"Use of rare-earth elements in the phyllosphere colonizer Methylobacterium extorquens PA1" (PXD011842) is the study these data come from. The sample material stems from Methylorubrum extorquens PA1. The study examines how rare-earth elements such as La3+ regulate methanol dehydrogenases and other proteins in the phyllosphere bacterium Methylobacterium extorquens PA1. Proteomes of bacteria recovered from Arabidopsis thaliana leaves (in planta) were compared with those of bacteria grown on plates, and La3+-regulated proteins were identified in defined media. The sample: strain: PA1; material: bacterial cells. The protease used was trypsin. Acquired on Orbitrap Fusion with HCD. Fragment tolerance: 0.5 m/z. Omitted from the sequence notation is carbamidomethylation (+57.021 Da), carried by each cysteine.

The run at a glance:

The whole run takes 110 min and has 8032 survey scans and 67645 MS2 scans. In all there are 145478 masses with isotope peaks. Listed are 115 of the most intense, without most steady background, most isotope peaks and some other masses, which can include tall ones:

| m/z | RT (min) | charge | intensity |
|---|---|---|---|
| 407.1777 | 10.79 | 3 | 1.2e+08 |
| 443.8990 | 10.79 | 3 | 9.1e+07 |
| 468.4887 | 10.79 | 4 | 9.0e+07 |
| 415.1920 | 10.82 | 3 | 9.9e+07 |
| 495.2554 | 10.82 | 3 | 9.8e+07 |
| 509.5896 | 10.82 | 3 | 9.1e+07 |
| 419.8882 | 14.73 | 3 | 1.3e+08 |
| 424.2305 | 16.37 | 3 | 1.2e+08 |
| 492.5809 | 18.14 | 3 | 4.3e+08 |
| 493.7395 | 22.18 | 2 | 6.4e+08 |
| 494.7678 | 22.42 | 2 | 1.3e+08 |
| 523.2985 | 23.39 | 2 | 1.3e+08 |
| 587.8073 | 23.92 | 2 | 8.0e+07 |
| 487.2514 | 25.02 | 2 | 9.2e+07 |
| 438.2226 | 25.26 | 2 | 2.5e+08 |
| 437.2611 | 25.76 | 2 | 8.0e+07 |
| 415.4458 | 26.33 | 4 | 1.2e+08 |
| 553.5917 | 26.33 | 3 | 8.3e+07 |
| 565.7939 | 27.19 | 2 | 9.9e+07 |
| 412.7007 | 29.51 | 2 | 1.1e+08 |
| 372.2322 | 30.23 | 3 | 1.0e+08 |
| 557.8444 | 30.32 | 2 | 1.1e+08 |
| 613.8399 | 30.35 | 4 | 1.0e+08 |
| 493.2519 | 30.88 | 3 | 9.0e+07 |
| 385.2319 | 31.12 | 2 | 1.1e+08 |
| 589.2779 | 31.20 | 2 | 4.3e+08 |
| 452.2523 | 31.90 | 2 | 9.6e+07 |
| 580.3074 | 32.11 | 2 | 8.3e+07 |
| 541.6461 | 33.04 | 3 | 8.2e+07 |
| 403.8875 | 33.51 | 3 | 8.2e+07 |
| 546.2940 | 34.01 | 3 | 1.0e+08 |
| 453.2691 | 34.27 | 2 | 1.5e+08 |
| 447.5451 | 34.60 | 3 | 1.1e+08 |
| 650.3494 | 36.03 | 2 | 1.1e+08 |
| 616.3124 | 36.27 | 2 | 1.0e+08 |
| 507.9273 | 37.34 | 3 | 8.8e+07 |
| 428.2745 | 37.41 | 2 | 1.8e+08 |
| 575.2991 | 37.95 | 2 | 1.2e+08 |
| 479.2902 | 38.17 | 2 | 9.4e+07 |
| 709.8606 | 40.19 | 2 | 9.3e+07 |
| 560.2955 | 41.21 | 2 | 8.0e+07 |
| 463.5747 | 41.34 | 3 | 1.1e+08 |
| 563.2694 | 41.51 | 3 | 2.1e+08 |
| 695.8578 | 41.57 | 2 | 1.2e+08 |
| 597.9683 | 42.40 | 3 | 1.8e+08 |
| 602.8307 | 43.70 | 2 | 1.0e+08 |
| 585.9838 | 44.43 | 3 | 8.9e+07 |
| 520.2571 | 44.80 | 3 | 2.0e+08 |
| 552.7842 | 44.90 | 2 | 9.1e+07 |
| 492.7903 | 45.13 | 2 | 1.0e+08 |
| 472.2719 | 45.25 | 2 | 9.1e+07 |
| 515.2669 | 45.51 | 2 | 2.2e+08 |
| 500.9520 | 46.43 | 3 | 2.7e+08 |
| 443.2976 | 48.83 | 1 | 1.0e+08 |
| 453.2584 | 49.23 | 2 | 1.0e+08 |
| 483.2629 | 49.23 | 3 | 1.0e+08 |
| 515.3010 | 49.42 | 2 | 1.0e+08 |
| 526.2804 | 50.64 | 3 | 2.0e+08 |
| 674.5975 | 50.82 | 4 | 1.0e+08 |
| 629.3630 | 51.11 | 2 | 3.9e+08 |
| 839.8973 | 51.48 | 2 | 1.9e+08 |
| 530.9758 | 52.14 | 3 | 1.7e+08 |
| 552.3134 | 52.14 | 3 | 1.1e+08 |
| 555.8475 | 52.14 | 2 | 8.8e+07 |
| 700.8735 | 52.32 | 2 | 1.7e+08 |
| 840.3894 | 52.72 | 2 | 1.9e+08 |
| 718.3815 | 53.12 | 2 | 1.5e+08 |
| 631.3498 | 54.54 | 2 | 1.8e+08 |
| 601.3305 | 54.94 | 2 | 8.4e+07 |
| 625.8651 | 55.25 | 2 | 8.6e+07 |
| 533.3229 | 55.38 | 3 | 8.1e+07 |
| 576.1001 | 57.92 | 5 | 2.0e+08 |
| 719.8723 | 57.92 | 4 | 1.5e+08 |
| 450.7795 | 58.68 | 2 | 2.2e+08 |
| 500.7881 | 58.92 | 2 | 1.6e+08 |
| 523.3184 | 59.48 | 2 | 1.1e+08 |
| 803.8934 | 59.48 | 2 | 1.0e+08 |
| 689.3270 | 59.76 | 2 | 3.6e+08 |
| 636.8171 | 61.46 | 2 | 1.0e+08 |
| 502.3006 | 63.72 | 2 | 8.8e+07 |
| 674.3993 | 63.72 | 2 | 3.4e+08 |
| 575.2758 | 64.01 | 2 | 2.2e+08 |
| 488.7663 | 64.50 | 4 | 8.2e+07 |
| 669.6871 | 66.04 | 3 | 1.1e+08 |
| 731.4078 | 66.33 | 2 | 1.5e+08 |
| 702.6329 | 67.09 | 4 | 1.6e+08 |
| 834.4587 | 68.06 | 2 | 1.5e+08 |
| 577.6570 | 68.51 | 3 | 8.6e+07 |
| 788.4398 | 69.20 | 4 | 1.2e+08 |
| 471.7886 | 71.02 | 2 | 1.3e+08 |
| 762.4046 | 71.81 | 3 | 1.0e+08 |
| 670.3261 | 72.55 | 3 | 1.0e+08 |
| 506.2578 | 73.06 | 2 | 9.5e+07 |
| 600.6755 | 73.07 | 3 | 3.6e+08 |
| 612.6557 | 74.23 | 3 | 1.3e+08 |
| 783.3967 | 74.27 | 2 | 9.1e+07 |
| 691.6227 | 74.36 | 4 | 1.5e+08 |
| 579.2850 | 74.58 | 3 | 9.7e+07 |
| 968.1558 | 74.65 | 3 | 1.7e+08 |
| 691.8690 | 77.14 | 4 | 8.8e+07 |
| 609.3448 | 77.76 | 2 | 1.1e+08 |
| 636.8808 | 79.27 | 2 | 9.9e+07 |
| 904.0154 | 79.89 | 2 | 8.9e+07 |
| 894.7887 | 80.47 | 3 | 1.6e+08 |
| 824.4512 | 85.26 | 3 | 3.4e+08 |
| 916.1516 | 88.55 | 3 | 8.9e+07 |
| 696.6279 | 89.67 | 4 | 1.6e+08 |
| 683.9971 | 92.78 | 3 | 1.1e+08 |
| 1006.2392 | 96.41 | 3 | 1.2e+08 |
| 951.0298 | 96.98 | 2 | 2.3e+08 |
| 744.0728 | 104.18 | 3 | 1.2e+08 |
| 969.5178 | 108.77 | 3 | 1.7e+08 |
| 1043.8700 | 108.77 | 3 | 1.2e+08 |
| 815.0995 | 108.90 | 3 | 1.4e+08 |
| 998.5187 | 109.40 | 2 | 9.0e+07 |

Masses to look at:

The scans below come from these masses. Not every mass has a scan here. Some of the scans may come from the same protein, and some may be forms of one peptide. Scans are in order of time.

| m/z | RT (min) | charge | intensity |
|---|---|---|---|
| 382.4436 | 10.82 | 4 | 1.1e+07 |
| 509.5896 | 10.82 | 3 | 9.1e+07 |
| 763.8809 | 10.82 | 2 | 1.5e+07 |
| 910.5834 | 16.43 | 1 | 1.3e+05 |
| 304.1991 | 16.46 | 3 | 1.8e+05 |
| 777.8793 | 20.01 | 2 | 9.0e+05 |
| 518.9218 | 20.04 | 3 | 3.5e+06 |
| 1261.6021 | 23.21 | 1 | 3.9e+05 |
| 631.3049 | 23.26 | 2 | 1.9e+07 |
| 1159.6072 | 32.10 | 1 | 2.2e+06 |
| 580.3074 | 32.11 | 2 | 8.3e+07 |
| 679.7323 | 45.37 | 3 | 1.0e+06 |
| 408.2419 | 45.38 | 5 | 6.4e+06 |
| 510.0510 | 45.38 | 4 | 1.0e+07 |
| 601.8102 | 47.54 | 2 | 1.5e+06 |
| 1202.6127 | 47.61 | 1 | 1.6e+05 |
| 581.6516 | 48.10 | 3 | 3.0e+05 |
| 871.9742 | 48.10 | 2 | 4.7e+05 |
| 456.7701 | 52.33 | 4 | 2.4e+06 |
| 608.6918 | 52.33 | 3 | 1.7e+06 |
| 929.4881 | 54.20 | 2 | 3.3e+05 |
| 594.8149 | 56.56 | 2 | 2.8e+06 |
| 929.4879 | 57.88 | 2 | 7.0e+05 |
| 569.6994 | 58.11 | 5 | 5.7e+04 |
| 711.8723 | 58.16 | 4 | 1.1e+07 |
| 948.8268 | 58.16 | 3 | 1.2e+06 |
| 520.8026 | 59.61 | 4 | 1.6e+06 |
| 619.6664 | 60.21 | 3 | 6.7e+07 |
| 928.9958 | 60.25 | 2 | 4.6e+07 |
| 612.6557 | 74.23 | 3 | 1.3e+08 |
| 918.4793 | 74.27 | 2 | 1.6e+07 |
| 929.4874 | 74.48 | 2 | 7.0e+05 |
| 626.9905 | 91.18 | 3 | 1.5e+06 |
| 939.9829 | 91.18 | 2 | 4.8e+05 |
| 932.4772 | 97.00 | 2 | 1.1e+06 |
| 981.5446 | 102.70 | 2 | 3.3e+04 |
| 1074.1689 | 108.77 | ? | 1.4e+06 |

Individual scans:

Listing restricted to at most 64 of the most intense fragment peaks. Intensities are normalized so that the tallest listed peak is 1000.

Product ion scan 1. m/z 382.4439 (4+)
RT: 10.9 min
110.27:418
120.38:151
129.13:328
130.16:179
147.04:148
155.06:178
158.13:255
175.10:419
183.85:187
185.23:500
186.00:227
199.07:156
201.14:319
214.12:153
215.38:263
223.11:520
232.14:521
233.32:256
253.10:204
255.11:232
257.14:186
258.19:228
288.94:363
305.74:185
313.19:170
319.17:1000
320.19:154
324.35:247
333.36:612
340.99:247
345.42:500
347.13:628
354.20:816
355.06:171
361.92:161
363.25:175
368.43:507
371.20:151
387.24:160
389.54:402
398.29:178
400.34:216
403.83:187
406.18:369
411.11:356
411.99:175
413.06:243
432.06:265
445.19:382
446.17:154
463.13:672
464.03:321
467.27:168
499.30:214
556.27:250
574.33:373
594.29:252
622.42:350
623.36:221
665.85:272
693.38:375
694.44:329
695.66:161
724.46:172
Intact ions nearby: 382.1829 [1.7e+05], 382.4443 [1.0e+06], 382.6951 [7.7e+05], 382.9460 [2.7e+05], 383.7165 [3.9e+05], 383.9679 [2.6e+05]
Candidate sequences: {"HKAGEVIAEEGSSGR": "near certain, 99%"}
From: Cyclic nucleotide-binding domain-containing protein (eshA, A0A1P8QJB3, Methylorubrum extorquens)
Identified fragments: {"y1+": 175.10, "y2+": 232.14, "y3+": 319.17, "y4+": 406.18, "y5+": 463.13, "b6+": 622.42, "b7++": 368.43, "y1-NH3+": 158.13, "y2-H2O+": 214.12, "a6+": 594.29, "b8++ or b12+++": 403.83}

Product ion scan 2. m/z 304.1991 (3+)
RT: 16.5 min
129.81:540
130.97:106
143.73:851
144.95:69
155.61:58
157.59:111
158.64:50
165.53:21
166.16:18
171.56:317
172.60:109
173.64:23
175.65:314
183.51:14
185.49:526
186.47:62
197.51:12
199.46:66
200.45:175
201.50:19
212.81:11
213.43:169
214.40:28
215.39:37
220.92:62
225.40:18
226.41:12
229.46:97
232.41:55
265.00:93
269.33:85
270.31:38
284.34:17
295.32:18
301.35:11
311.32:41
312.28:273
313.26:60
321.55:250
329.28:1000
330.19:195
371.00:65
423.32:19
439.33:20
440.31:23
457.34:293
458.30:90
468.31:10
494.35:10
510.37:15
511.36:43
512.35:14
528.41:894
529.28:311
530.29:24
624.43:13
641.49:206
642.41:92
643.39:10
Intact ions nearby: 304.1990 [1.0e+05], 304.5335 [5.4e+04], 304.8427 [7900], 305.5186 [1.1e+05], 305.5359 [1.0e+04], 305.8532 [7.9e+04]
Candidate sequences: {"AVVLAKPGR": "near certain, 99%"}
From: Cyclic nucleotide-binding domain-containing protein (eshA, A0A1P8QJB3, Methylorubrum extorquens)
Identified fragments: {"y3+": 329.28, "y4+": 457.34, "y4++": 229.46, "y5+": 528.41, "y5++": 265.00, "y6+": 641.49, "y6++": 321.55, "y7++": 371.00, "y3-H2O+": 311.32, "y3-NH3+": 312.28, "y4-NH3+": 440.31, "y5-NH3+": 511.36, "y4+ M+1": 458.30, "y5-NH3+ M+1": 512.35, "y5+ M+1": 529.28, "y6+ M+1": 642.41}

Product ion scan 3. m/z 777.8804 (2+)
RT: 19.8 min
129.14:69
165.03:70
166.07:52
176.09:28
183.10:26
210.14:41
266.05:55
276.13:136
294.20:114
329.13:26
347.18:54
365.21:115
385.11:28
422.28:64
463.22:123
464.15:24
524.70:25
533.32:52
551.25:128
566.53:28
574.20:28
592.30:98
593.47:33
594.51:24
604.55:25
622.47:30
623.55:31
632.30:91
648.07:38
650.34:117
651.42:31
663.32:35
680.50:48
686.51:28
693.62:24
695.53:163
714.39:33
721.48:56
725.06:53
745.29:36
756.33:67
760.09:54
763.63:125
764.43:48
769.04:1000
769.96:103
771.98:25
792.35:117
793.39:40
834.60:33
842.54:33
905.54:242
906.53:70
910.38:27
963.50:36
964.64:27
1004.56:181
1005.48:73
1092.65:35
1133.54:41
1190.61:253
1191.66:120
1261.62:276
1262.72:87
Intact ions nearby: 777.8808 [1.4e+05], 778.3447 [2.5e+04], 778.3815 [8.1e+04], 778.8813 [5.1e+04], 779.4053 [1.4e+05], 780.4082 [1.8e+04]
Candidate sequences: {"[Formyl]-HKAGEVIAEEGSSGR": "very likely, 90%"}
From: Cyclic nucleotide-binding domain-containing protein (eshA, A0A1P8QJB3, Methylorubrum extorquens)
Identified fragments: {"y5+": 463.22, "y6+": 592.30, "y7+": 721.48, "y8+": 792.35, "y9+": 905.54, "y10+": 1004.56, "y11+": 1133.54, "y12+": 1190.61, "y13+": 1261.62, "y14++": 695.53, "b1+": 166.07, "b2+": 294.20, "b3+": 365.21, "b4+": 422.28, "b5+": 551.25, "b6+": 650.34, "b7+": 763.63, "b8+": 834.60, "b9+": 963.50, "b10+": 1092.65, "y6-H2O+": 574.20, "b2-H2O+": 276.13, "b3-H2O+": 347.18, "b5-H2O+": 533.32, "b6-H2O+": 632.30, "prec-H2O++": 769.04, "y5+ M+1": 464.15, "y6+ M+1": 593.47, "b6+ M+1": 651.42, "b7+ M+1": 764.43, "y8+ M+1": 793.39, "y9+ M+1": 906.53, "b9+ M+1": 964.64, "y10+ M+1": 1005.48, "y12+ M+1": 1191.66, "y13+ M+1": 1262.72}

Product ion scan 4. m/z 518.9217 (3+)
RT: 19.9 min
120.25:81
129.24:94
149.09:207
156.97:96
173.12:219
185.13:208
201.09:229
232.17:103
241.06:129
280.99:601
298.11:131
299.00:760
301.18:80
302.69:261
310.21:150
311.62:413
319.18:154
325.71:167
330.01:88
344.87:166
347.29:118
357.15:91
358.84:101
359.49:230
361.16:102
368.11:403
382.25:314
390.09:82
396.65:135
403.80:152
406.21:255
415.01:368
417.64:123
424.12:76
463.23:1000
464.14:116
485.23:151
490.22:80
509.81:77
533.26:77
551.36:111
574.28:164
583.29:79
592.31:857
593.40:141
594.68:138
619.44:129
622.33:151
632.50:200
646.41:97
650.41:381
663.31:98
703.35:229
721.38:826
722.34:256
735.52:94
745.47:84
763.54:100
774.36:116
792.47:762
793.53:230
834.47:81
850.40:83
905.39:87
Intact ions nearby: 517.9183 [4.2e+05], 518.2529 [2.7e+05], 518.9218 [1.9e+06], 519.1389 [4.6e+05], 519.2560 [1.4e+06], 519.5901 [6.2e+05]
Candidate sequences: {"[Formyl]-HKAGEVIAEEGSSGR": "toss-up, 45%", "HK[Formyl]AGEVIAEEGSSGR": "long shot, 10%", "anything else": "toss-up, 45%"}
Too few site-determining ions to place the modification firmly.
From: Cyclic nucleotide-binding domain-containing protein (eshA, A0A1P8QJB3, Methylorubrum extorquens), if the peptide is right
Identified fragments (first sequence): {"y2+": 232.17, "y3+": 319.18, "y4+": 406.21, "y5+": 463.23, "y6+": 592.31, "y7+": 721.38, "y7++": 361.16, "y8+": 792.47, "y8++": 396.65, "y9+": 905.39, "b5+": 551.36, "b6+": 650.41, "b6++": 325.71, "b7+": 763.54, "b7++": 382.25, "b8+": 834.47, "y3-H2O+": 301.18, "y6-H2O+": 574.28, "b5-H2O+": 533.26, "b7-H2O+": 745.47, "a6+ or y13-H2O++": 622.33, "y5+ M+1": 464.14, "y6+ M+1": 593.40, "y7+ M+1": 722.34, "y8+ M+1": 793.53}

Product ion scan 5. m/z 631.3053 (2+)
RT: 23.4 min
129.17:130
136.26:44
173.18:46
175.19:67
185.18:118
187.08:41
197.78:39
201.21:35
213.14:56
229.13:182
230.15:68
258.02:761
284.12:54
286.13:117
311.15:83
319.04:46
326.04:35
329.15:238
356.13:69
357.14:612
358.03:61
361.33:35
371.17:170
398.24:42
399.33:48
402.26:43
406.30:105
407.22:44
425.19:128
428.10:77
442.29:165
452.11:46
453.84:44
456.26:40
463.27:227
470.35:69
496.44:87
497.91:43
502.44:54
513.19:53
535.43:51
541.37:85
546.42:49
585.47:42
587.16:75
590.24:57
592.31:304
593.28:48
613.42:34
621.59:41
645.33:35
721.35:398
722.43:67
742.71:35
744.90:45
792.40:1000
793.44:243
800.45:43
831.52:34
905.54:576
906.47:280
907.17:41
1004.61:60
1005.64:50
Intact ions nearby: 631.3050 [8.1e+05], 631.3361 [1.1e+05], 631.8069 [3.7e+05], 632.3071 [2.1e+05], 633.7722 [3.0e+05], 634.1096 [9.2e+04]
Relative to scan 1, the neutral mass is about 265.15 Da lighter. Recurring here: scan 1's y1+, y4+ and y5+. Shifted by that mass: scan 1's b6+ to 357.14 (b4+ here).
Candidate sequences: {"AGEVIAEEGSSGR": "near certain, 99%"}
From: Cyclic nucleotide-binding domain-containing protein (eshA, A0A1P8QJB3, Methylorubrum extorquens)
Identified fragments: {"y1+": 175.19, "y4+": 406.30, "y5+": 463.27, "y6+": 592.31, "y7+": 721.35, "y7++": 361.33, "y8+": 792.40, "y9+": 905.54, "y10+": 1004.61, "b2+": 129.17, "b3+": 258.02, "b4+": 357.14, "b5+": 470.35, "b6+": 541.37, "a4+": 329.15, "a5+": 442.29, "b4+ M+1": 358.03, "y6+ M+1": 593.28, "y7+ M+1": 722.43, "y8+ M+1": 793.44, "y9+ M+1": 906.47}

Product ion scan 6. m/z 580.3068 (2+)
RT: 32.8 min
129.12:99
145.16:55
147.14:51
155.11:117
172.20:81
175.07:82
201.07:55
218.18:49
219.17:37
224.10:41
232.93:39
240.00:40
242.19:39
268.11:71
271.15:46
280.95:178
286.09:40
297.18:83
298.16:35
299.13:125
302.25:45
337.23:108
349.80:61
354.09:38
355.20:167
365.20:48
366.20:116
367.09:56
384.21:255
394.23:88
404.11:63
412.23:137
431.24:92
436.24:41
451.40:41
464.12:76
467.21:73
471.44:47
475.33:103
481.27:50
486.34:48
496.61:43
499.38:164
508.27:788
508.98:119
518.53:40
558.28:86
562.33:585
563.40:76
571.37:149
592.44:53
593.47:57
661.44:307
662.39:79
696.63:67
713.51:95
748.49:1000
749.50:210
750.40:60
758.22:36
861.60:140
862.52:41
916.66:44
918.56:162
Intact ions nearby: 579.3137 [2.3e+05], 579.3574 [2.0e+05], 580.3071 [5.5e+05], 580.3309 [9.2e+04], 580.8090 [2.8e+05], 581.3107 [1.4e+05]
Candidate sequences: {"SGPGLSVSASAAR": "near certain, 99%"}
From: Cyclic nucleotide-binding domain-containing protein (eshA, A0A1P8QJB3, Methylorubrum extorquens)
Identified fragments: {"y1+": 175.07, "y5+": 475.33, "y6+": 562.33, "y7+": 661.44, "y8+": 748.49, "y9+": 861.60, "y9++": 431.24, "y10+": 918.56, "y11++": 508.27, "b2+": 145.16, "b3+": 242.19, "b4+": 299.13, "b5+": 412.23, "b6+": 499.38, "b3-H2O+": 224.10, "b5-H2O+": 394.23, "b6-H2O+": 481.27, "a4+": 271.15, "a5+": 384.21, "prec-H2O++": 571.37, "y6+ M+1": 563.40, "y7+ M+1": 662.39, "y8+ M+1": 749.50, "y9+ M+1": 862.52}

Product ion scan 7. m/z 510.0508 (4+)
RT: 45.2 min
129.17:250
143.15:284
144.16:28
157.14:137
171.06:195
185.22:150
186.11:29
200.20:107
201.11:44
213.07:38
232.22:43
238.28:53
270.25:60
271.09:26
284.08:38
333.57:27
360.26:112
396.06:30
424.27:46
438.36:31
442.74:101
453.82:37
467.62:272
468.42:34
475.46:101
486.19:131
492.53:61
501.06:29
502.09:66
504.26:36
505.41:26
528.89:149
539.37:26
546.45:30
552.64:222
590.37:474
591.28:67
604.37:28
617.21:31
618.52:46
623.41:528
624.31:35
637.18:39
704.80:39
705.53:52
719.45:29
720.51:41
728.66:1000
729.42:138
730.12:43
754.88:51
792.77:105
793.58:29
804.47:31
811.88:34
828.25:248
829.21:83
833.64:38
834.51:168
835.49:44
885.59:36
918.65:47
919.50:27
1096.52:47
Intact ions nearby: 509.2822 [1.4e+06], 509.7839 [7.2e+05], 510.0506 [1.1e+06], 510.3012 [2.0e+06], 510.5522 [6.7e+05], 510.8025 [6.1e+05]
Candidate sequences: {"AVVLAKPGRIDLSLEDKGR": "near certain, 99%"}
From: Cyclic nucleotide-binding domain-containing protein (eshA, A0A1P8QJB3, Methylorubrum extorquens)
Identified fragments: {"y2+": 232.22, "y3+": 360.26, "y4+": 475.46, "y5+": 604.37, "y7+": 804.47, "y13++": 728.66, "y13+++": 486.19, "y14++": 792.77, "y14+++": 528.89, "y15++": 828.25, "y16+++": 590.37, "y17+++": 623.41, "b2+": 171.06, "b3+": 270.25, "y1-H2O+": 157.14, "a2+": 143.15, "y15+++ or b11-NH3++": 552.64}

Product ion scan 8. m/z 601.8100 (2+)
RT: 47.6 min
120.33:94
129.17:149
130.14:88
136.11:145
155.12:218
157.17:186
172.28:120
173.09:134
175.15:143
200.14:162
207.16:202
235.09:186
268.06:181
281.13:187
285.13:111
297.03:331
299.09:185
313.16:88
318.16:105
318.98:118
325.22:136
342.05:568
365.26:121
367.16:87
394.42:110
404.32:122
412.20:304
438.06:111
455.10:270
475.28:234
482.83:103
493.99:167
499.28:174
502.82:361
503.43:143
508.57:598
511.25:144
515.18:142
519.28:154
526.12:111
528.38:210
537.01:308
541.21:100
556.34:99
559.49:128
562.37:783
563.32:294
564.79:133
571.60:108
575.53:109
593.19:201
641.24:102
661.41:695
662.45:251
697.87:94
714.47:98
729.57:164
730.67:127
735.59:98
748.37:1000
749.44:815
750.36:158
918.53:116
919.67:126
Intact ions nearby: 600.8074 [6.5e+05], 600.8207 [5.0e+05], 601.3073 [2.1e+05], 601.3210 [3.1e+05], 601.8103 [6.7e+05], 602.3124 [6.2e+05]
Against scan 6, the neutral mass is about 43.01 Da heavier. The peaks in common include scan 6's y1+, y5+, y6+, y7+, y8+, y10+ and y11++. Moved by the same mass: that scan's b3+ to 285.13, b4+ to 342.05, b5+ to 455.10.
Candidate sequences: {"[Carbamyl]-SGPGLSVSASAAR": "very likely, 85%", "anything else": "long shot, 15%"}
From: Cyclic nucleotide-binding domain-containing protein (eshA, A0A1P8QJB3, Methylorubrum extorquens)
Identified fragments: {"y1+": 175.15, "y4+": 404.32, "y5+": 475.28, "y6+": 562.37, "y7+": 661.41, "y8+": 748.37, "y10+": 918.53, "y11++": 508.57, "y12++": 537.01, "b3+": 285.13, "b4+": 342.05, "b5+": 455.10, "b7+": 641.24, "y1-H2O+": 157.17, "y3-H2O+": 299.09, "y6+ M+1": 563.32, "y7+ M+1": 662.45}

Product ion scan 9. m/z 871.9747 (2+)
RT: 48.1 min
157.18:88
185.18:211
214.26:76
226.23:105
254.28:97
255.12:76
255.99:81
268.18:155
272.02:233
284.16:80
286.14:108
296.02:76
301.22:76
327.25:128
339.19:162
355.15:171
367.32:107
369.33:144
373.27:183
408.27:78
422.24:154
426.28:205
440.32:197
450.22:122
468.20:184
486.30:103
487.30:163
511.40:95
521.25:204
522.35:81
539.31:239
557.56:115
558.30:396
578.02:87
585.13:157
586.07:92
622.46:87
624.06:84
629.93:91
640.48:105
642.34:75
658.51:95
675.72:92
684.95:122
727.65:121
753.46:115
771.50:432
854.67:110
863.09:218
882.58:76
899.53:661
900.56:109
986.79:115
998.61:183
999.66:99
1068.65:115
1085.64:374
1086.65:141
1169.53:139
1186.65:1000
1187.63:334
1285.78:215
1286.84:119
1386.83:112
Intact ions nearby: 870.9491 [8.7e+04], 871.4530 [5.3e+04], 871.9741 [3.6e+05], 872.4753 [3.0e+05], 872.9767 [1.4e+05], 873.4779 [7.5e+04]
Candidate sequences: {"LATATVTSVQNVANTPR": "near certain, 99%"}
From: Cyclic nucleotide-binding domain-containing protein (eshA, A0A1P8QJB3, Methylorubrum extorquens)
Identified fragments: {"y3+": 373.27, "y4+": 487.30, "y5+": 558.30, "y7+": 771.50, "y8+": 899.53, "y8++": 450.22, "y9+": 998.61, "y10+": 1085.64, "y11+": 1186.65, "y12+": 1285.78, "y13+": 1386.83, "b2+": 185.18, "b3+": 286.14, "b7+": 658.51, "y2-H2O+": 254.28, "y7-H2O+": 753.46, "y8-NH3+": 882.58, "b3-H2O+": 268.18, "b4-H2O+": 339.19, "b5-H2O+": 440.32, "b6-H2O+": 539.31, "b11-H2O+": 1068.65, "a2+ or y1-H2O+": 157.18, "b7-H2O+ or y6-NH3+": 640.48, "prec-H2O++": 863.09, "y8+ M+1": 900.56, "y9+ M+1": 999.66, "y11+ M+1": 1187.63, "y12+ M+1": 1286.84}

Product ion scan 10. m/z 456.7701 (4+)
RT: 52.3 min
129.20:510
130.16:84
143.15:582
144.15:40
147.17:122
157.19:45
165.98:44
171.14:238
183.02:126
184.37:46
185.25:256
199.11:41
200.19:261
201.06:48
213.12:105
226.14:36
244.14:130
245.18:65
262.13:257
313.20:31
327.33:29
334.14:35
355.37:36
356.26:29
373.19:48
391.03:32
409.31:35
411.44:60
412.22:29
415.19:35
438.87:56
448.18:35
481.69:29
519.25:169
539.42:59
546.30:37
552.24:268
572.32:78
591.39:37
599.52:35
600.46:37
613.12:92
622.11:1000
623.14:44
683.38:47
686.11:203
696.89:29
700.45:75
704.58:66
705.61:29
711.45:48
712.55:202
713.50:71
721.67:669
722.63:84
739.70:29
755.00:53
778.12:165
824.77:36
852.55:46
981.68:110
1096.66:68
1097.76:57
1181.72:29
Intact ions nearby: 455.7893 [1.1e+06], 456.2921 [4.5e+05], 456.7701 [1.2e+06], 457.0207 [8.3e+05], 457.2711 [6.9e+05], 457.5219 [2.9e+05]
Relative to scan 7, this peptide measures about 213.12 Da lighter. Recurring here: scan 7's b2+. Shifted by that mass, divided by the ion's charge: scan 7's y3+ to 147.17 (y1+ here), y4+ to 262.13 (y2+ here), y7+ to 591.39 (y5+ here), y13++ to 622.11 (y11++ here), y14++ to 686.11 (y12++ here).
Candidate sequences: {"AVVLAKPGRIDLSLEDK": "near certain, 99%"}
From: Cyclic nucleotide-binding domain-containing protein (eshA, A0A1P8QJB3, Methylorubrum extorquens)
Identified fragments: {"y1+": 147.17, "y2+": 262.13, "y5+": 591.39, "y6+": 704.58, "y11++": 622.11, "y12++": 686.11, "y13++": 721.67, "y14++": 778.12, "y14+++": 519.25, "b2+": 171.14, "y1-H2O+": 129.20, "y2-H2O+": 244.14, "y3-H2O+": 373.19, "y11-H2O++": 613.12, "y13-H2O++": 712.55, "a2+": 143.15, "y15+++ or b11-H2O++": 552.24, "y6+ M+1": 705.61}

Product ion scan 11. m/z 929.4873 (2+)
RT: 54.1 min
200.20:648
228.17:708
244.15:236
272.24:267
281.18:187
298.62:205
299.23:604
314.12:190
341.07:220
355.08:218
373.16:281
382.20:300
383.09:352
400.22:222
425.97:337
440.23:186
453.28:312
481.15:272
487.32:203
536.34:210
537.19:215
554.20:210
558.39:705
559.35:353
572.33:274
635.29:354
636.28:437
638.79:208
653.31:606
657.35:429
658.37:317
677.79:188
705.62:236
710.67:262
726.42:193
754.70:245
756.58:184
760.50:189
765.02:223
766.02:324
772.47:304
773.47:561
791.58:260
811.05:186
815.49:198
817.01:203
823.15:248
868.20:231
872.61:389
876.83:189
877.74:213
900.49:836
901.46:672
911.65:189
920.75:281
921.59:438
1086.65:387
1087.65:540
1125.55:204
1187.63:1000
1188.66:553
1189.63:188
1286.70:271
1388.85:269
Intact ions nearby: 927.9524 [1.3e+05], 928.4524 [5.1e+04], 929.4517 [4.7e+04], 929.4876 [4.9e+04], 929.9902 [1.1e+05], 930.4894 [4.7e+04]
Compared with scan 9, this peptide measures about 115.03 Da heavier. Recurring here: that scan's y3+, y4+ and y5+.
Candidate sequences: {"NLATATVTSVQN[Deamidated]VANTPR": "very likely, 85%", "NLATATVTSVQNVAN[Deamidated]TPR": "long shot, 5%"}
Too few site-determining ions to place the modification firmly.
From: Cyclic nucleotide-binding domain-containing protein (eshA, A0A1P8QJB3, Methylorubrum extorquens)
Identified fragments (first sequence): {"y2+": 272.24, "y3+": 373.16, "y4+": 487.32, "y5+": 558.39, "y6+": 657.35, "y8+": 900.49, "y10+": 1086.65, "y11+": 1187.63, "y12+": 1286.70, "y17++": 872.61, "b2+": 228.17, "b3+": 299.23, "b4+": 400.22, "b6+": 572.33, "b3-H2O+": 281.18, "b4-H2O+": 382.20, "b5-H2O+": 453.28, "b7-H2O+": 653.31, "a2+": 200.20, "y7+ or b8+": 772.47, "prec-H2O++": 920.75, "y11+ M+1": 1188.66}

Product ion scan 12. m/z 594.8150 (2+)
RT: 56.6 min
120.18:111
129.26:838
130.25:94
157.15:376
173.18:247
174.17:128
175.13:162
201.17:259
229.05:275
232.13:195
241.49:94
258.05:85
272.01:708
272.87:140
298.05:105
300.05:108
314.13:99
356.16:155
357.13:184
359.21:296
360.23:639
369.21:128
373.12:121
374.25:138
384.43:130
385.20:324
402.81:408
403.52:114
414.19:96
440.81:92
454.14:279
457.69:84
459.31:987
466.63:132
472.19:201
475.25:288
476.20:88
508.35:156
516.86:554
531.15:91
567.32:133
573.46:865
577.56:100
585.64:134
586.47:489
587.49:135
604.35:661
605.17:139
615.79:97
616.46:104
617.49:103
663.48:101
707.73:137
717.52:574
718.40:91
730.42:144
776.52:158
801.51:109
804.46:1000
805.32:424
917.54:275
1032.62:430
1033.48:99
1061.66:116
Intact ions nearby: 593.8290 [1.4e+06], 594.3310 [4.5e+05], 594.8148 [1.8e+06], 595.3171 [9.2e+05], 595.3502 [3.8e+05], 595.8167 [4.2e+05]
Compared with scan 7, this peptide measures about 848.56 Da lighter. Shared peaks include scan 7's y2+, y3+, y4+, y5+ and y7+.
Candidate sequences: {"[Carbamyl]-IDLSLEDKGR": "very likely, 90%"}
From: Cyclic nucleotide-binding domain-containing protein (eshA, A0A1P8QJB3, Methylorubrum extorquens)
Identified fragments: {"y1+": 175.13, "y2+": 232.13, "y3+": 360.23, "y4+": 475.25, "y5+": 604.35, "y6+": 717.52, "y6++": 359.21, "y7+": 804.46, "y7++": 402.81, "y8+": 917.54, "y8++": 459.31, "y9+": 1032.62, "y9++": 516.86, "b1+": 157.15, "b2+": 272.01, "b3+": 385.20, "b4+": 472.19, "b5-H2O+": 567.32, "a1+": 129.26, "a3+": 357.13, "y4+ M+1": 476.20, "y5+ M+1": 605.17, "y6+ M+1": 718.40, "y7+ M+1": 805.32, "y9+ M+1": 1033.48}

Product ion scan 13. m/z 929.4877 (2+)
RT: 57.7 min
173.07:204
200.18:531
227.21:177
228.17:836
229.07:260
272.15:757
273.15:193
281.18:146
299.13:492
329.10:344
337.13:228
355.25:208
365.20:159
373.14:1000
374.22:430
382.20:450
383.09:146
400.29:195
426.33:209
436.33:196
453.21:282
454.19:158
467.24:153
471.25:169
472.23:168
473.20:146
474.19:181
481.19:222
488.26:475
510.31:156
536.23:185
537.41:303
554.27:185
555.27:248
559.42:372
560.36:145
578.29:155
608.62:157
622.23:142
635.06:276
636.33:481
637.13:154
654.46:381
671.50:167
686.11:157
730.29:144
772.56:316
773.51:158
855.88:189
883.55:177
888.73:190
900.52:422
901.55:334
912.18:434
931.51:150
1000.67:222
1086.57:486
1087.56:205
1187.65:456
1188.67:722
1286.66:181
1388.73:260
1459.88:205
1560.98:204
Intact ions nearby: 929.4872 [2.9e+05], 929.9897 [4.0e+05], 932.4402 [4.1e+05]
The same precursor as scan 11, but 4 min later. A modification may sit on another residue here, which would move the fragments between the two sites. Recurring here: scan 11's b3+, b4+, y2+, y3+, y8+, y10+, y11+ and y12+.
Candidate sequences: {"NLATATVTSVQNVAN[Deamidated]TPR": "near certain, 98%"}
From: Cyclic nucleotide-binding domain-containing protein (eshA, A0A1P8QJB3, Methylorubrum extorquens)
Identified fragments: {"y2+": 272.15, "y3+": 373.14, "y4+": 488.26, "y5+": 559.42, "y8+": 900.52, "y10+": 1086.57, "y11+": 1187.65, "y12+": 1286.66, "b2+": 228.17, "b3+": 299.13, "b4+": 400.29, "b5+": 471.25, "b7+": 671.50, "y3-H2O+": 355.25, "y8-NH3+": 883.55, "y12-H2O++": 635.06, "b3-H2O+": 281.18, "b4-H2O+": 382.20, "b5-H2O+": 453.21, "b6-H2O+": 554.27, "b6-NH3+": 555.27, "b7-NH3+": 654.46, "a2+": 200.18, "y7+ or b8+": 772.56, "b4-H2O+ M+1": 383.09, "y5+ M+1": 560.36, "y10+ M+1": 1087.56}

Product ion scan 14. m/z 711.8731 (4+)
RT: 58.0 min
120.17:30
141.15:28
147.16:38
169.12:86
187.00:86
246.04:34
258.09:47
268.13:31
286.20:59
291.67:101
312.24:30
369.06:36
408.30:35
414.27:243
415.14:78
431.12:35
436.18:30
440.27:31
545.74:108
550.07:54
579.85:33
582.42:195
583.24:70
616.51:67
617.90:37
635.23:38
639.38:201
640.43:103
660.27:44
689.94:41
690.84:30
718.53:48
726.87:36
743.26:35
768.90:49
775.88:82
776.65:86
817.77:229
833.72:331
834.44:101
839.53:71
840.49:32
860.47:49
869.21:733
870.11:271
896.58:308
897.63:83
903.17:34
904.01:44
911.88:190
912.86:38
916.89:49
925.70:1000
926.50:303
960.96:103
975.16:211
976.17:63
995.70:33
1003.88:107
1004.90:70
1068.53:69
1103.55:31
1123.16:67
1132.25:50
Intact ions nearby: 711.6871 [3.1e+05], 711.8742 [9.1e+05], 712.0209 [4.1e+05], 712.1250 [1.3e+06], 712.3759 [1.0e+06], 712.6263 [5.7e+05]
Candidate sequences: {"LRQGLATRGDYFGDDALVGEAGPAPAVK": "near certain, 99%"}
From: Cyclic nucleotide-binding domain-containing protein (eshA, A0A1P8QJB3, Methylorubrum extorquens)
Identified fragments: {"y1+": 147.16, "y4+": 414.27, "y6+": 582.42, "y6++": 291.67, "y9+": 839.53, "y11+": 995.70, "b11++": 616.51, "b12++": 689.94, "b13++": 718.53, "b14++": 775.88, "b15++": 833.72, "b16++": 869.21, "b17++": 925.70, "b19++": 1003.88, "b22++": 1132.25, "y7+ or b6+": 639.38, "b8+ or y10+": 896.58, "y20++ or b18++": 975.16, "immonium F": 120.17, "y4+ M+1": 415.14, "y6+ M+1": 583.24, "y9+ M+1": 840.49}

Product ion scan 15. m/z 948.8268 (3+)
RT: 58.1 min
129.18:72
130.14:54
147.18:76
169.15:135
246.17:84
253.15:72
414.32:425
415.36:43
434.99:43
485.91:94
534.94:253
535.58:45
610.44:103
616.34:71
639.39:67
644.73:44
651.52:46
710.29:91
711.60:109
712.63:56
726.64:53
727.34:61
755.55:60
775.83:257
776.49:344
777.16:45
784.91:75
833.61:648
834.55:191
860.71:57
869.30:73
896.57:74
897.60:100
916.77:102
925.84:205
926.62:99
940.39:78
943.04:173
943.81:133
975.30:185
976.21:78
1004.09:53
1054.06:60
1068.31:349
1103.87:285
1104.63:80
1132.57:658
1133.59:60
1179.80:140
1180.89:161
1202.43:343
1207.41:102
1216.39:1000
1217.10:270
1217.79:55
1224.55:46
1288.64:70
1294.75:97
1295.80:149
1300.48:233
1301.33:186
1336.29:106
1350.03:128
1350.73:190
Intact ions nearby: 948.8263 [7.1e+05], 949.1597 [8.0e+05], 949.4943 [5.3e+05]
Same neutral mass as scan 14, at another charge and at about the same time. Shared peaks include that scan's b11++, b14++, b15++, b16++, b17++, y1+ and y4+.
Candidate sequences: {"LRQGLATRGDYFGDDALVGEAGPAPAVK": "near certain, 99%"}
From: Cyclic nucleotide-binding domain-containing protein (eshA, A0A1P8QJB3, Methylorubrum extorquens)
Identified fragments: {"y1+": 147.18, "y2+": 246.17, "y4+": 414.32, "y8+": 710.29, "y13+": 1179.80, "y14+": 1294.75, "y25++": 1224.55, "b10++": 534.94, "b11++": 616.34, "b14++": 775.83, "b15++": 833.61, "b16++": 869.30, "b17++": 925.84, "b20++": 1068.31, "b23++": 1180.89, "b24++": 1216.39, "b26++": 1300.48, "b27++": 1350.03, "y1-H2O+": 129.18, "b2-NH3+": 253.15, "b17-H2O++": 916.77, "b24-H2O++": 1207.41, "a12+": 1350.73, "y20++ or b18++": 975.30, "y22++ or b21++": 1103.87, "prec-H2O+++": 943.04, "y4+ M+1": 415.36}

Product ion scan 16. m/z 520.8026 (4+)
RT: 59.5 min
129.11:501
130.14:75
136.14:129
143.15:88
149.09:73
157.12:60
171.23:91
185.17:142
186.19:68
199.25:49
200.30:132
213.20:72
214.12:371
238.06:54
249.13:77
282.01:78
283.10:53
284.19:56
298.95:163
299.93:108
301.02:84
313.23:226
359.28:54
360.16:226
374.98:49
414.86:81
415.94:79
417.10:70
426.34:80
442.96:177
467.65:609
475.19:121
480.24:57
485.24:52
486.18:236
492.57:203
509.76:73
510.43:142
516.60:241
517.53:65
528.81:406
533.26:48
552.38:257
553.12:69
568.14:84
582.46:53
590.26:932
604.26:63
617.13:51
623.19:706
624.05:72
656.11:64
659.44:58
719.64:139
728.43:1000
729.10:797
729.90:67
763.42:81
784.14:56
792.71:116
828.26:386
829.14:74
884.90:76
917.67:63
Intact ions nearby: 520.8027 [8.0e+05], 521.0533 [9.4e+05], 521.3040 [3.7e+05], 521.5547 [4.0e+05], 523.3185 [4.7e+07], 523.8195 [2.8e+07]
Compared with scan 7, this peptide measures about 43.01 Da heavier. Recurring here: scan 7's y5+, y13++, y13+++, y14++, y14+++, y15++, y16+++ and y17+++. Shifted by that mass: scan 7's b2+ to 214.12.
Candidate sequences: {"[Carbamyl]-AVVLAKPGRIDLSLEDKGR": "toss-up, 60%", "anything else": "toss-up, 40%"}
From: Cyclic nucleotide-binding domain-containing protein (eshA, A0A1P8QJB3, Methylorubrum extorquens), if the peptide is right
Identified fragments: {"y3+": 360.16, "y4+": 475.19, "y5+": 604.26, "y6++": 359.28, "y13++": 728.43, "y13+++": 486.18, "y14++": 792.71, "y14+++": 528.81, "y15++": 828.26, "y15+++": 552.38, "y16+++": 590.26, "y17+++": 623.19, "b2+": 214.12, "b4+": 426.34, "b11++": 582.46, "b3+ or b6++": 313.23}

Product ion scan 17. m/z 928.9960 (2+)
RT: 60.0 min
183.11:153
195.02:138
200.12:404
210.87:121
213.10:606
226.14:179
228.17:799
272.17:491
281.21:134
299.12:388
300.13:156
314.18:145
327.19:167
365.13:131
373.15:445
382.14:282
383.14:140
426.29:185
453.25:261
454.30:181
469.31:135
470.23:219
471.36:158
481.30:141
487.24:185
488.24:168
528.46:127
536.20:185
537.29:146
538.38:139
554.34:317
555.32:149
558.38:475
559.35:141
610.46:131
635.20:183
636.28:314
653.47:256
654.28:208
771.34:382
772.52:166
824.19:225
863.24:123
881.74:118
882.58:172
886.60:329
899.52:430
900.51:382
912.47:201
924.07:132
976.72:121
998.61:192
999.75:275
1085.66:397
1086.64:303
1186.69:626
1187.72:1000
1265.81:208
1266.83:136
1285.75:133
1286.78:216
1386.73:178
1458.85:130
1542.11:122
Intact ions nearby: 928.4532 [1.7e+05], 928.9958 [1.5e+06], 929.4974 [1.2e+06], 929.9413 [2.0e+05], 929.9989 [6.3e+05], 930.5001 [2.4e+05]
Compared with scan 11, the neutral mass is about 0.98 Da lighter. Recurring here: scan 11's b2+, b3+, y2+, y3+, y4+ and y5+.
Candidate sequences: {"NLATATVTSVQNVANTPR": "near certain, 99%"}
From: Cyclic nucleotide-binding domain-containing protein (eshA, A0A1P8QJB3, Methylorubrum extorquens)
Identified fragments: {"y2+": 272.17, "y3+": 373.15, "y4+": 487.24, "y5+": 558.38, "y7+": 771.34, "y8+": 899.52, "y9+": 998.61, "y10+": 1085.66, "y11+": 1186.69, "y12+": 1285.75, "y13+": 1386.73, "b2+": 228.17, "b3+": 299.12, "y4-H2O+": 469.31, "y4-NH3+": 470.23, "b3-H2O+": 281.21, "b5-H2O+": 453.25, "b6-H2O+": 554.34, "b7-H2O+": 653.47, "a2+": 200.12, "y5+ M+1": 559.35}

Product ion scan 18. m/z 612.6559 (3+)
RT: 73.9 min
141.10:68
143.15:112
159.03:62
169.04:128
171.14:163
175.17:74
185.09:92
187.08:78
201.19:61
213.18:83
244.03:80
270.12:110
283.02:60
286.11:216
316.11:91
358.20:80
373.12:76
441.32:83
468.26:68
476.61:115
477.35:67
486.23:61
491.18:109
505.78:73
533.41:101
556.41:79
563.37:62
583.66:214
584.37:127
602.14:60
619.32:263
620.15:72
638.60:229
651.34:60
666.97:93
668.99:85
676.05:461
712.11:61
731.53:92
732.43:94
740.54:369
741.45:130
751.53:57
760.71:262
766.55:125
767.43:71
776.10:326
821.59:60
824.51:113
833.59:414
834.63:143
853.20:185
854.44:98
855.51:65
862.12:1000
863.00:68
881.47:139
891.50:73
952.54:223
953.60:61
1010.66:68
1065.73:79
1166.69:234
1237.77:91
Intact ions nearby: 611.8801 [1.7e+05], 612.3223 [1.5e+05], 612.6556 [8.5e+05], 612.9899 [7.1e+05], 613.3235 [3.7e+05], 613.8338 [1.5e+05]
Candidate sequences: {"LGDAELATLADKFTQSR": "near certain, 99%"}
From: Cyclic nucleotide-binding domain-containing protein (eshA, A0A1P8QJB3, Methylorubrum extorquens)
Identified fragments: {"y1+": 175.17, "y4+": 491.18, "y5+": 638.60, "y6+": 766.55, "y7+": 881.47, "y7++": 441.32, "y8+": 952.54, "y8++": 476.61, "y9+": 1065.73, "y9++": 533.41, "y10+": 1166.69, "y10++": 583.66, "y11+": 1237.77, "y11++": 619.32, "y12++": 676.05, "y13++": 740.54, "y14++": 776.10, "y15++": 833.59, "y16++": 862.12, "b2+": 171.14, "b3+": 286.11, "b5+": 486.23, "y3-NH3+": 373.12, "y12-H2O++": 666.97, "y13-H2O++": 731.53, "y15-H2O++": 824.51, "y16-H2O++": 853.20, "a2+": 143.15, "y6+ M+1": 767.43, "y8+ M+1": 953.60}

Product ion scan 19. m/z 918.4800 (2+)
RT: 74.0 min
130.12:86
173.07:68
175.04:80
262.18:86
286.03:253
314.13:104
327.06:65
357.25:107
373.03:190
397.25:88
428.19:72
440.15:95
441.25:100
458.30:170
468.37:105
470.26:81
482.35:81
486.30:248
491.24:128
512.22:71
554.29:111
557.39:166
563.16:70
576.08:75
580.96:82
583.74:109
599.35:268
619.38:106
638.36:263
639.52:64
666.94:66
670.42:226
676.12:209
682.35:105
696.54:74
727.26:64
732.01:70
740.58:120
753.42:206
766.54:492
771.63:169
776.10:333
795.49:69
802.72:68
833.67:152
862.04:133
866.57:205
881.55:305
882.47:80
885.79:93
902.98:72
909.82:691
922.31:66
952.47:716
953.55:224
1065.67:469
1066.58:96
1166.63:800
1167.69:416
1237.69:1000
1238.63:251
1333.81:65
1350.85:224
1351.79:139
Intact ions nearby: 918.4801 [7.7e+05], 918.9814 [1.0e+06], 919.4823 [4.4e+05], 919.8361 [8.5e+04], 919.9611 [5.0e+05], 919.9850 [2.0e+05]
The same neutral mass as scan 18, at another charge and at about the same time. Recurring here: scan 18's y10+, y11+, y11++, y12++, y13++, y14++, y15++ and y16++.
Candidate sequences: {"LGDAELATLADKFTQSR": "near certain, 99%"}
From: Cyclic nucleotide-binding domain-containing protein (eshA, A0A1P8QJB3, Methylorubrum extorquens)
Identified fragments: {"y2+": 262.18, "y4+": 491.24, "y5+": 638.36, "y6+": 766.54, "y7+": 881.55, "y8+": 952.47, "y9+": 1065.67, "y10+": 1166.63, "y11+": 1237.69, "y11++": 619.38, "y12+": 1350.85, "y12++": 676.12, "y13++": 740.58, "y14++": 776.10, "y15++": 833.67, "y16++": 862.04, "b4+": 357.25, "b5+": 486.30, "b6+": 599.35, "b7+": 670.42, "y12-NH3+": 1333.81, "y12-H2O++": 666.94, "b5-H2O+": 468.37, "b8-H2O+": 753.42, "b9-H2O+": 866.57, "a5+": 458.30, "prec-H2O++": 909.82, "y5+ M+1": 639.52, "y7+ M+1": 882.47, "y8+ M+1": 953.55, "y9+ M+1": 1066.58, "y10+ M+1": 1167.69, "y11+ M+1": 1238.63, "y12+ M+1": 1351.79}

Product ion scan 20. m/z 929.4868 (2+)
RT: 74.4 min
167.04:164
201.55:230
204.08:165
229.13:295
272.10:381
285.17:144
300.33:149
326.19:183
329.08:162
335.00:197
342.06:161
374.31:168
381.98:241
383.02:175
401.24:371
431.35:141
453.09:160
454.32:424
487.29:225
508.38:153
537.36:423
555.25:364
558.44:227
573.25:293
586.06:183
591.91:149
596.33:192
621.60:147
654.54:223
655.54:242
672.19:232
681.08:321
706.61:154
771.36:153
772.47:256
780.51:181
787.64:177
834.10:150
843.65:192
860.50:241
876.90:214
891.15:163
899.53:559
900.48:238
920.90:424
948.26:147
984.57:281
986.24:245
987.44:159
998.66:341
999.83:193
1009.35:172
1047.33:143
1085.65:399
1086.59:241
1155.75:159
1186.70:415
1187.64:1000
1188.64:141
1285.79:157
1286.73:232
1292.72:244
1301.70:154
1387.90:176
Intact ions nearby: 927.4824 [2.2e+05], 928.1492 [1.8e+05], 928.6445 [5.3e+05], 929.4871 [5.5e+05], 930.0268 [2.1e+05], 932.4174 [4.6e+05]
Against scan 17, the neutral mass is about 0.98 Da heavier. Shared peaks include that scan's y4+, y5+, y7+, y8+, y9+, y10+, y11+ and y12+.
Candidate sequences: {"N[Deamidated]LATATVTSVQNVANTPR": "near certain, 99%"}
From: Cyclic nucleotide-binding domain-containing protein (eshA, A0A1P8QJB3, Methylorubrum extorquens)
Identified fragments: {"y4+": 487.29, "y5+": 558.44, "y7+": 771.36, "y8+": 899.53, "y9+": 998.66, "y10+": 1085.65, "y11+": 1186.70, "y12+": 1285.79, "b2+": 229.13, "b3+": 300.33, "b4+": 401.24, "b6+": 573.25, "b9+": 860.50, "b5-H2O+": 454.32, "b6-H2O+": 555.25, "y2+ or a3+": 272.10, "prec-H2O++": 920.90, "y8+ M+1": 900.48, "y9+ M+1": 999.83, "y10+ M+1": 1086.59}

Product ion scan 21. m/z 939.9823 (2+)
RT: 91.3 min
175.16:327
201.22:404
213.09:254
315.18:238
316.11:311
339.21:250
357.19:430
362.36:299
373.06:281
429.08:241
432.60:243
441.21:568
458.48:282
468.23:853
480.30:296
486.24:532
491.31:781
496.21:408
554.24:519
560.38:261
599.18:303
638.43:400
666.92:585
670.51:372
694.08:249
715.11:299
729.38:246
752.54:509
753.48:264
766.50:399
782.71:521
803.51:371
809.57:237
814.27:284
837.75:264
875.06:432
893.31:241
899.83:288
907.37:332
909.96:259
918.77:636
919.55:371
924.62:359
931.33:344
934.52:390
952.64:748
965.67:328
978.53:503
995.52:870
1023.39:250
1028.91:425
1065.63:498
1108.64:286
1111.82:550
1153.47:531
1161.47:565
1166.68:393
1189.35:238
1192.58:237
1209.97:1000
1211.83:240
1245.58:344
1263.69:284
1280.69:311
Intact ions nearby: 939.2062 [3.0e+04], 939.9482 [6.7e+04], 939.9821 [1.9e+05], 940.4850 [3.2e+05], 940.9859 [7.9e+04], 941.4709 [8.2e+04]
Compared with scan 18, the neutral mass is about 43.00 Da heavier. The peaks in common include scan 18's b5+, y1+, y4+ and y5+. Moved by the same mass: scan 18's y7+ to 924.62, y8+ to 995.52, y9+ to 1108.64, y11+ to 1280.69.
Candidate sequences: {"LGDAELATLADK[Carbamyl]FTQSR": "very likely, 90%"}
From: Cyclic nucleotide-binding domain-containing protein (eshA, A0A1P8QJB3, Methylorubrum extorquens)
Identified fragments: {"y1+": 175.16, "y4+": 491.31, "y5+": 638.43, "y7+": 924.62, "y8+": 995.52, "y9+": 1108.64, "y11+": 1280.69, "b4+": 357.19, "b5+": 486.24, "b7+": 670.51, "y10-NH3+": 1192.58, "y11-NH3+": 1263.69, "b4-H2O+": 339.21, "b5-H2O+": 468.23, "y6+ or b15++": 809.57, "prec-H2O++": 931.33}

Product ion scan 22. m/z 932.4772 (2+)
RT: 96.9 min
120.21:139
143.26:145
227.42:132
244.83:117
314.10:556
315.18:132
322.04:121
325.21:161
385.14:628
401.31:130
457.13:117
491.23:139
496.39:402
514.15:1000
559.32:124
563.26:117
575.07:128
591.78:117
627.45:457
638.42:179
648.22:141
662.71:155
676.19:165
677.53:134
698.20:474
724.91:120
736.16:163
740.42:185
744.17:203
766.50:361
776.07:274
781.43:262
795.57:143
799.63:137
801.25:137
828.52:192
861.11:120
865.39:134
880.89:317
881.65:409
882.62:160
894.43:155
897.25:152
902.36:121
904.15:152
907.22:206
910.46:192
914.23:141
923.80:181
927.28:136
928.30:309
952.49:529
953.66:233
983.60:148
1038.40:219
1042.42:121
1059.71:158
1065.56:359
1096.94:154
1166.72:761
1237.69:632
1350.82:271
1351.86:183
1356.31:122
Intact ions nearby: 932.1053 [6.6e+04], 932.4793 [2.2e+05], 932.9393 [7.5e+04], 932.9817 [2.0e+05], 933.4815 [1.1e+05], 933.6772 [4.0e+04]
Compared with scan 18, the neutral mass is about 27.99 Da heavier. Shared peaks include that scan's y7+, y8+, y9+, y10+, y11+, y12++, y13++ and y14++. Moved by the same mass: that scan's b3+ to 314.10, b5+ to 514.15.
Candidate sequences: {"[Formyl]-LGDAELATLADKFTQSR": "very likely, 85%", "anything else": "long shot, 15%"}
From: Cyclic nucleotide-binding domain-containing protein (eshA, A0A1P8QJB3, Methylorubrum extorquens)
Identified fragments: {"y4+": 491.23, "y5+": 638.42, "y6+": 766.50, "y7+": 881.65, "y8+": 952.49, "y9+": 1065.56, "y10+": 1166.72, "y11+": 1237.69, "y12+": 1350.82, "y12++": 676.19, "y13++": 740.42, "y14++": 776.07, "b3+": 314.10, "b4+": 385.14, "b5+": 514.15, "b6+": 627.45, "b7+": 698.20, "b10+": 983.60, "b5-H2O+": 496.39, "b8-H2O+": 781.43, "b9-H2O+": 894.43, "prec-H2O++": 923.80, "immonium F": 120.21, "y7+ M+1": 882.62, "y8+ M+1": 953.66, "y12+ M+1": 1351.86}

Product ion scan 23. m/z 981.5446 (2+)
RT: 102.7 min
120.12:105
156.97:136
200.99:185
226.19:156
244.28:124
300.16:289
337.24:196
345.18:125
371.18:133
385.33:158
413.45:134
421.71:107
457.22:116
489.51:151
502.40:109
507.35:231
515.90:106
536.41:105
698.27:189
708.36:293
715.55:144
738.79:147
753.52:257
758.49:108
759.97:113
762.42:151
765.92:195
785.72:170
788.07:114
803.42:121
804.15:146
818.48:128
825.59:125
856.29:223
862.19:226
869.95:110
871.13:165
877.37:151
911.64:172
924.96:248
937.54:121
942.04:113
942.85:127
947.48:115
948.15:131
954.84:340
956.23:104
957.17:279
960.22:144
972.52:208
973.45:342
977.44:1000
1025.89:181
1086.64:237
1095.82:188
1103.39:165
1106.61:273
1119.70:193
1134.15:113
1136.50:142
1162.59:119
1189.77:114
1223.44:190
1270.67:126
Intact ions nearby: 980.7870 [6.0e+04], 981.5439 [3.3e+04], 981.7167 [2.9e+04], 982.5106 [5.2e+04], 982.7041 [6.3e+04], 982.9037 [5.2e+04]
Candidate sequences: {"SLVIVADGTVELTLSGPYK": "long shot, 25%", "anything else": "likely, 75%"}
From: Cyclic nucleotide-binding domain-containing protein (eshA, A0A1P8QJB3, Methylorubrum extorquens), if the peptide is right
Identified fragments: {"y10+": 1106.61, "b2+": 200.99, "b3+": 300.16, "b7+": 698.27, "b9+": 856.29, "prec-H2O++": 972.52, "prec-NH3++": 973.45}

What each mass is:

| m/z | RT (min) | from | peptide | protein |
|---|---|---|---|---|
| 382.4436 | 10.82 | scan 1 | HKAGEVIAEEGSSGR | eshA |
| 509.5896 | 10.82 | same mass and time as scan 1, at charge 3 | HKAGEVIAEEGSSGR | eshA |
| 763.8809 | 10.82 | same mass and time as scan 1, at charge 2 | HKAGEVIAEEGSSGR | eshA |
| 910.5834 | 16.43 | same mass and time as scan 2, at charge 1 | AVVLAKPGR | eshA |
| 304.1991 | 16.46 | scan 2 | AVVLAKPGR | eshA |
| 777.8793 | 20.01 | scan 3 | [Formyl]-HKAGEVIAEEGSSGR | eshA |
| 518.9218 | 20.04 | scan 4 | [Formyl]-HKAGEVIAEEGSSGR (only a guess) | eshA, if the peptide is right |
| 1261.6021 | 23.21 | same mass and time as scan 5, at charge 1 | AGEVIAEEGSSGR | eshA |
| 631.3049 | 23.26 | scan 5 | AGEVIAEEGSSGR | eshA |
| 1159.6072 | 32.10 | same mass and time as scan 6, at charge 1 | SGPGLSVSASAAR | eshA |
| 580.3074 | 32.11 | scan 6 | SGPGLSVSASAAR | eshA |
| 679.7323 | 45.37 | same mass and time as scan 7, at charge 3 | AVVLAKPGRIDLSLEDKGR | eshA |
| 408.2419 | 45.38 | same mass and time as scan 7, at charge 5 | AVVLAKPGRIDLSLEDKGR | eshA |
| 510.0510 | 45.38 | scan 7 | AVVLAKPGRIDLSLEDKGR | eshA |
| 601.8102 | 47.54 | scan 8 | [Carbamyl]-SGPGLSVSASAAR | eshA |
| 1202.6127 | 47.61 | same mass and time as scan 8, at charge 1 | [Carbamyl]-SGPGLSVSASAAR | eshA |
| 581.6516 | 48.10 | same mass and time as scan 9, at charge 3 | LATATVTSVQNVANTPR | eshA |
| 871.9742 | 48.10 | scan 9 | LATATVTSVQNVANTPR | eshA |
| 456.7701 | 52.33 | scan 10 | AVVLAKPGRIDLSLEDK | eshA |
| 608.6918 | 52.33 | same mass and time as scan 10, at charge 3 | AVVLAKPGRIDLSLEDK | eshA |
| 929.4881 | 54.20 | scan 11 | NLATATVTSVQN[Deamidated]VANTPR (site uncertain) | eshA |
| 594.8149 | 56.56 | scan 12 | [Carbamyl]-IDLSLEDKGR | eshA |
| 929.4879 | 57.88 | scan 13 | NLATATVTSVQNVAN[Deamidated]TPR | eshA |
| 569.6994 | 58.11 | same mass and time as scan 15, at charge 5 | LRQGLATRGDYFGDDALVGEAGPAPAVK | eshA |
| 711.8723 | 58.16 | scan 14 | LRQGLATRGDYFGDDALVGEAGPAPAVK | eshA |
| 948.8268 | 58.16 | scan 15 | LRQGLATRGDYFGDDALVGEAGPAPAVK | eshA |
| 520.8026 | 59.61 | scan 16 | [Carbamyl]-AVVLAKPGRIDLSLEDKGR (uncertain) | eshA, if the peptide is right |
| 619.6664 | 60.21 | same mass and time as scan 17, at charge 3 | NLATATVTSVQNVANTPR | eshA |
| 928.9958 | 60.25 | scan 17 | NLATATVTSVQNVANTPR | eshA |
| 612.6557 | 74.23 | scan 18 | LGDAELATLADKFTQSR | eshA |
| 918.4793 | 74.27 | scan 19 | LGDAELATLADKFTQSR | eshA |
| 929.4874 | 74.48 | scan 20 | N[Deamidated]LATATVTSVQNVANTPR | eshA |
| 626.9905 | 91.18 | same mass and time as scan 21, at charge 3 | LGDAELATLADK[Carbamyl]FTQSR | eshA |
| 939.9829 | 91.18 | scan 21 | LGDAELATLADK[Carbamyl]FTQSR | eshA |
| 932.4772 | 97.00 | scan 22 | [Formyl]-LGDAELATLADKFTQSR | eshA |
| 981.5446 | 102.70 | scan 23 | SLVIVADGTVELTLSGPYK (only a guess) | eshA, if the peptide is right |
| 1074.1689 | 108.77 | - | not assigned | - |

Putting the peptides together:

- Scans 1, 2, 3, 5, 6, 7, 8, 9, 10, 11, 12, 13, 14, 15, 17, 18, 19, 20, 21 and 22: 11 peptides of Cyclic nucleotide-binding domain-containing protein (eshA, A0A1P8QJB3, Methylorubrum extorquens). These scans cover residues 2-32, 54-72, 88-119 and 141-168 of its 463 residues. Scans 4, 16 and 23 may belong here too.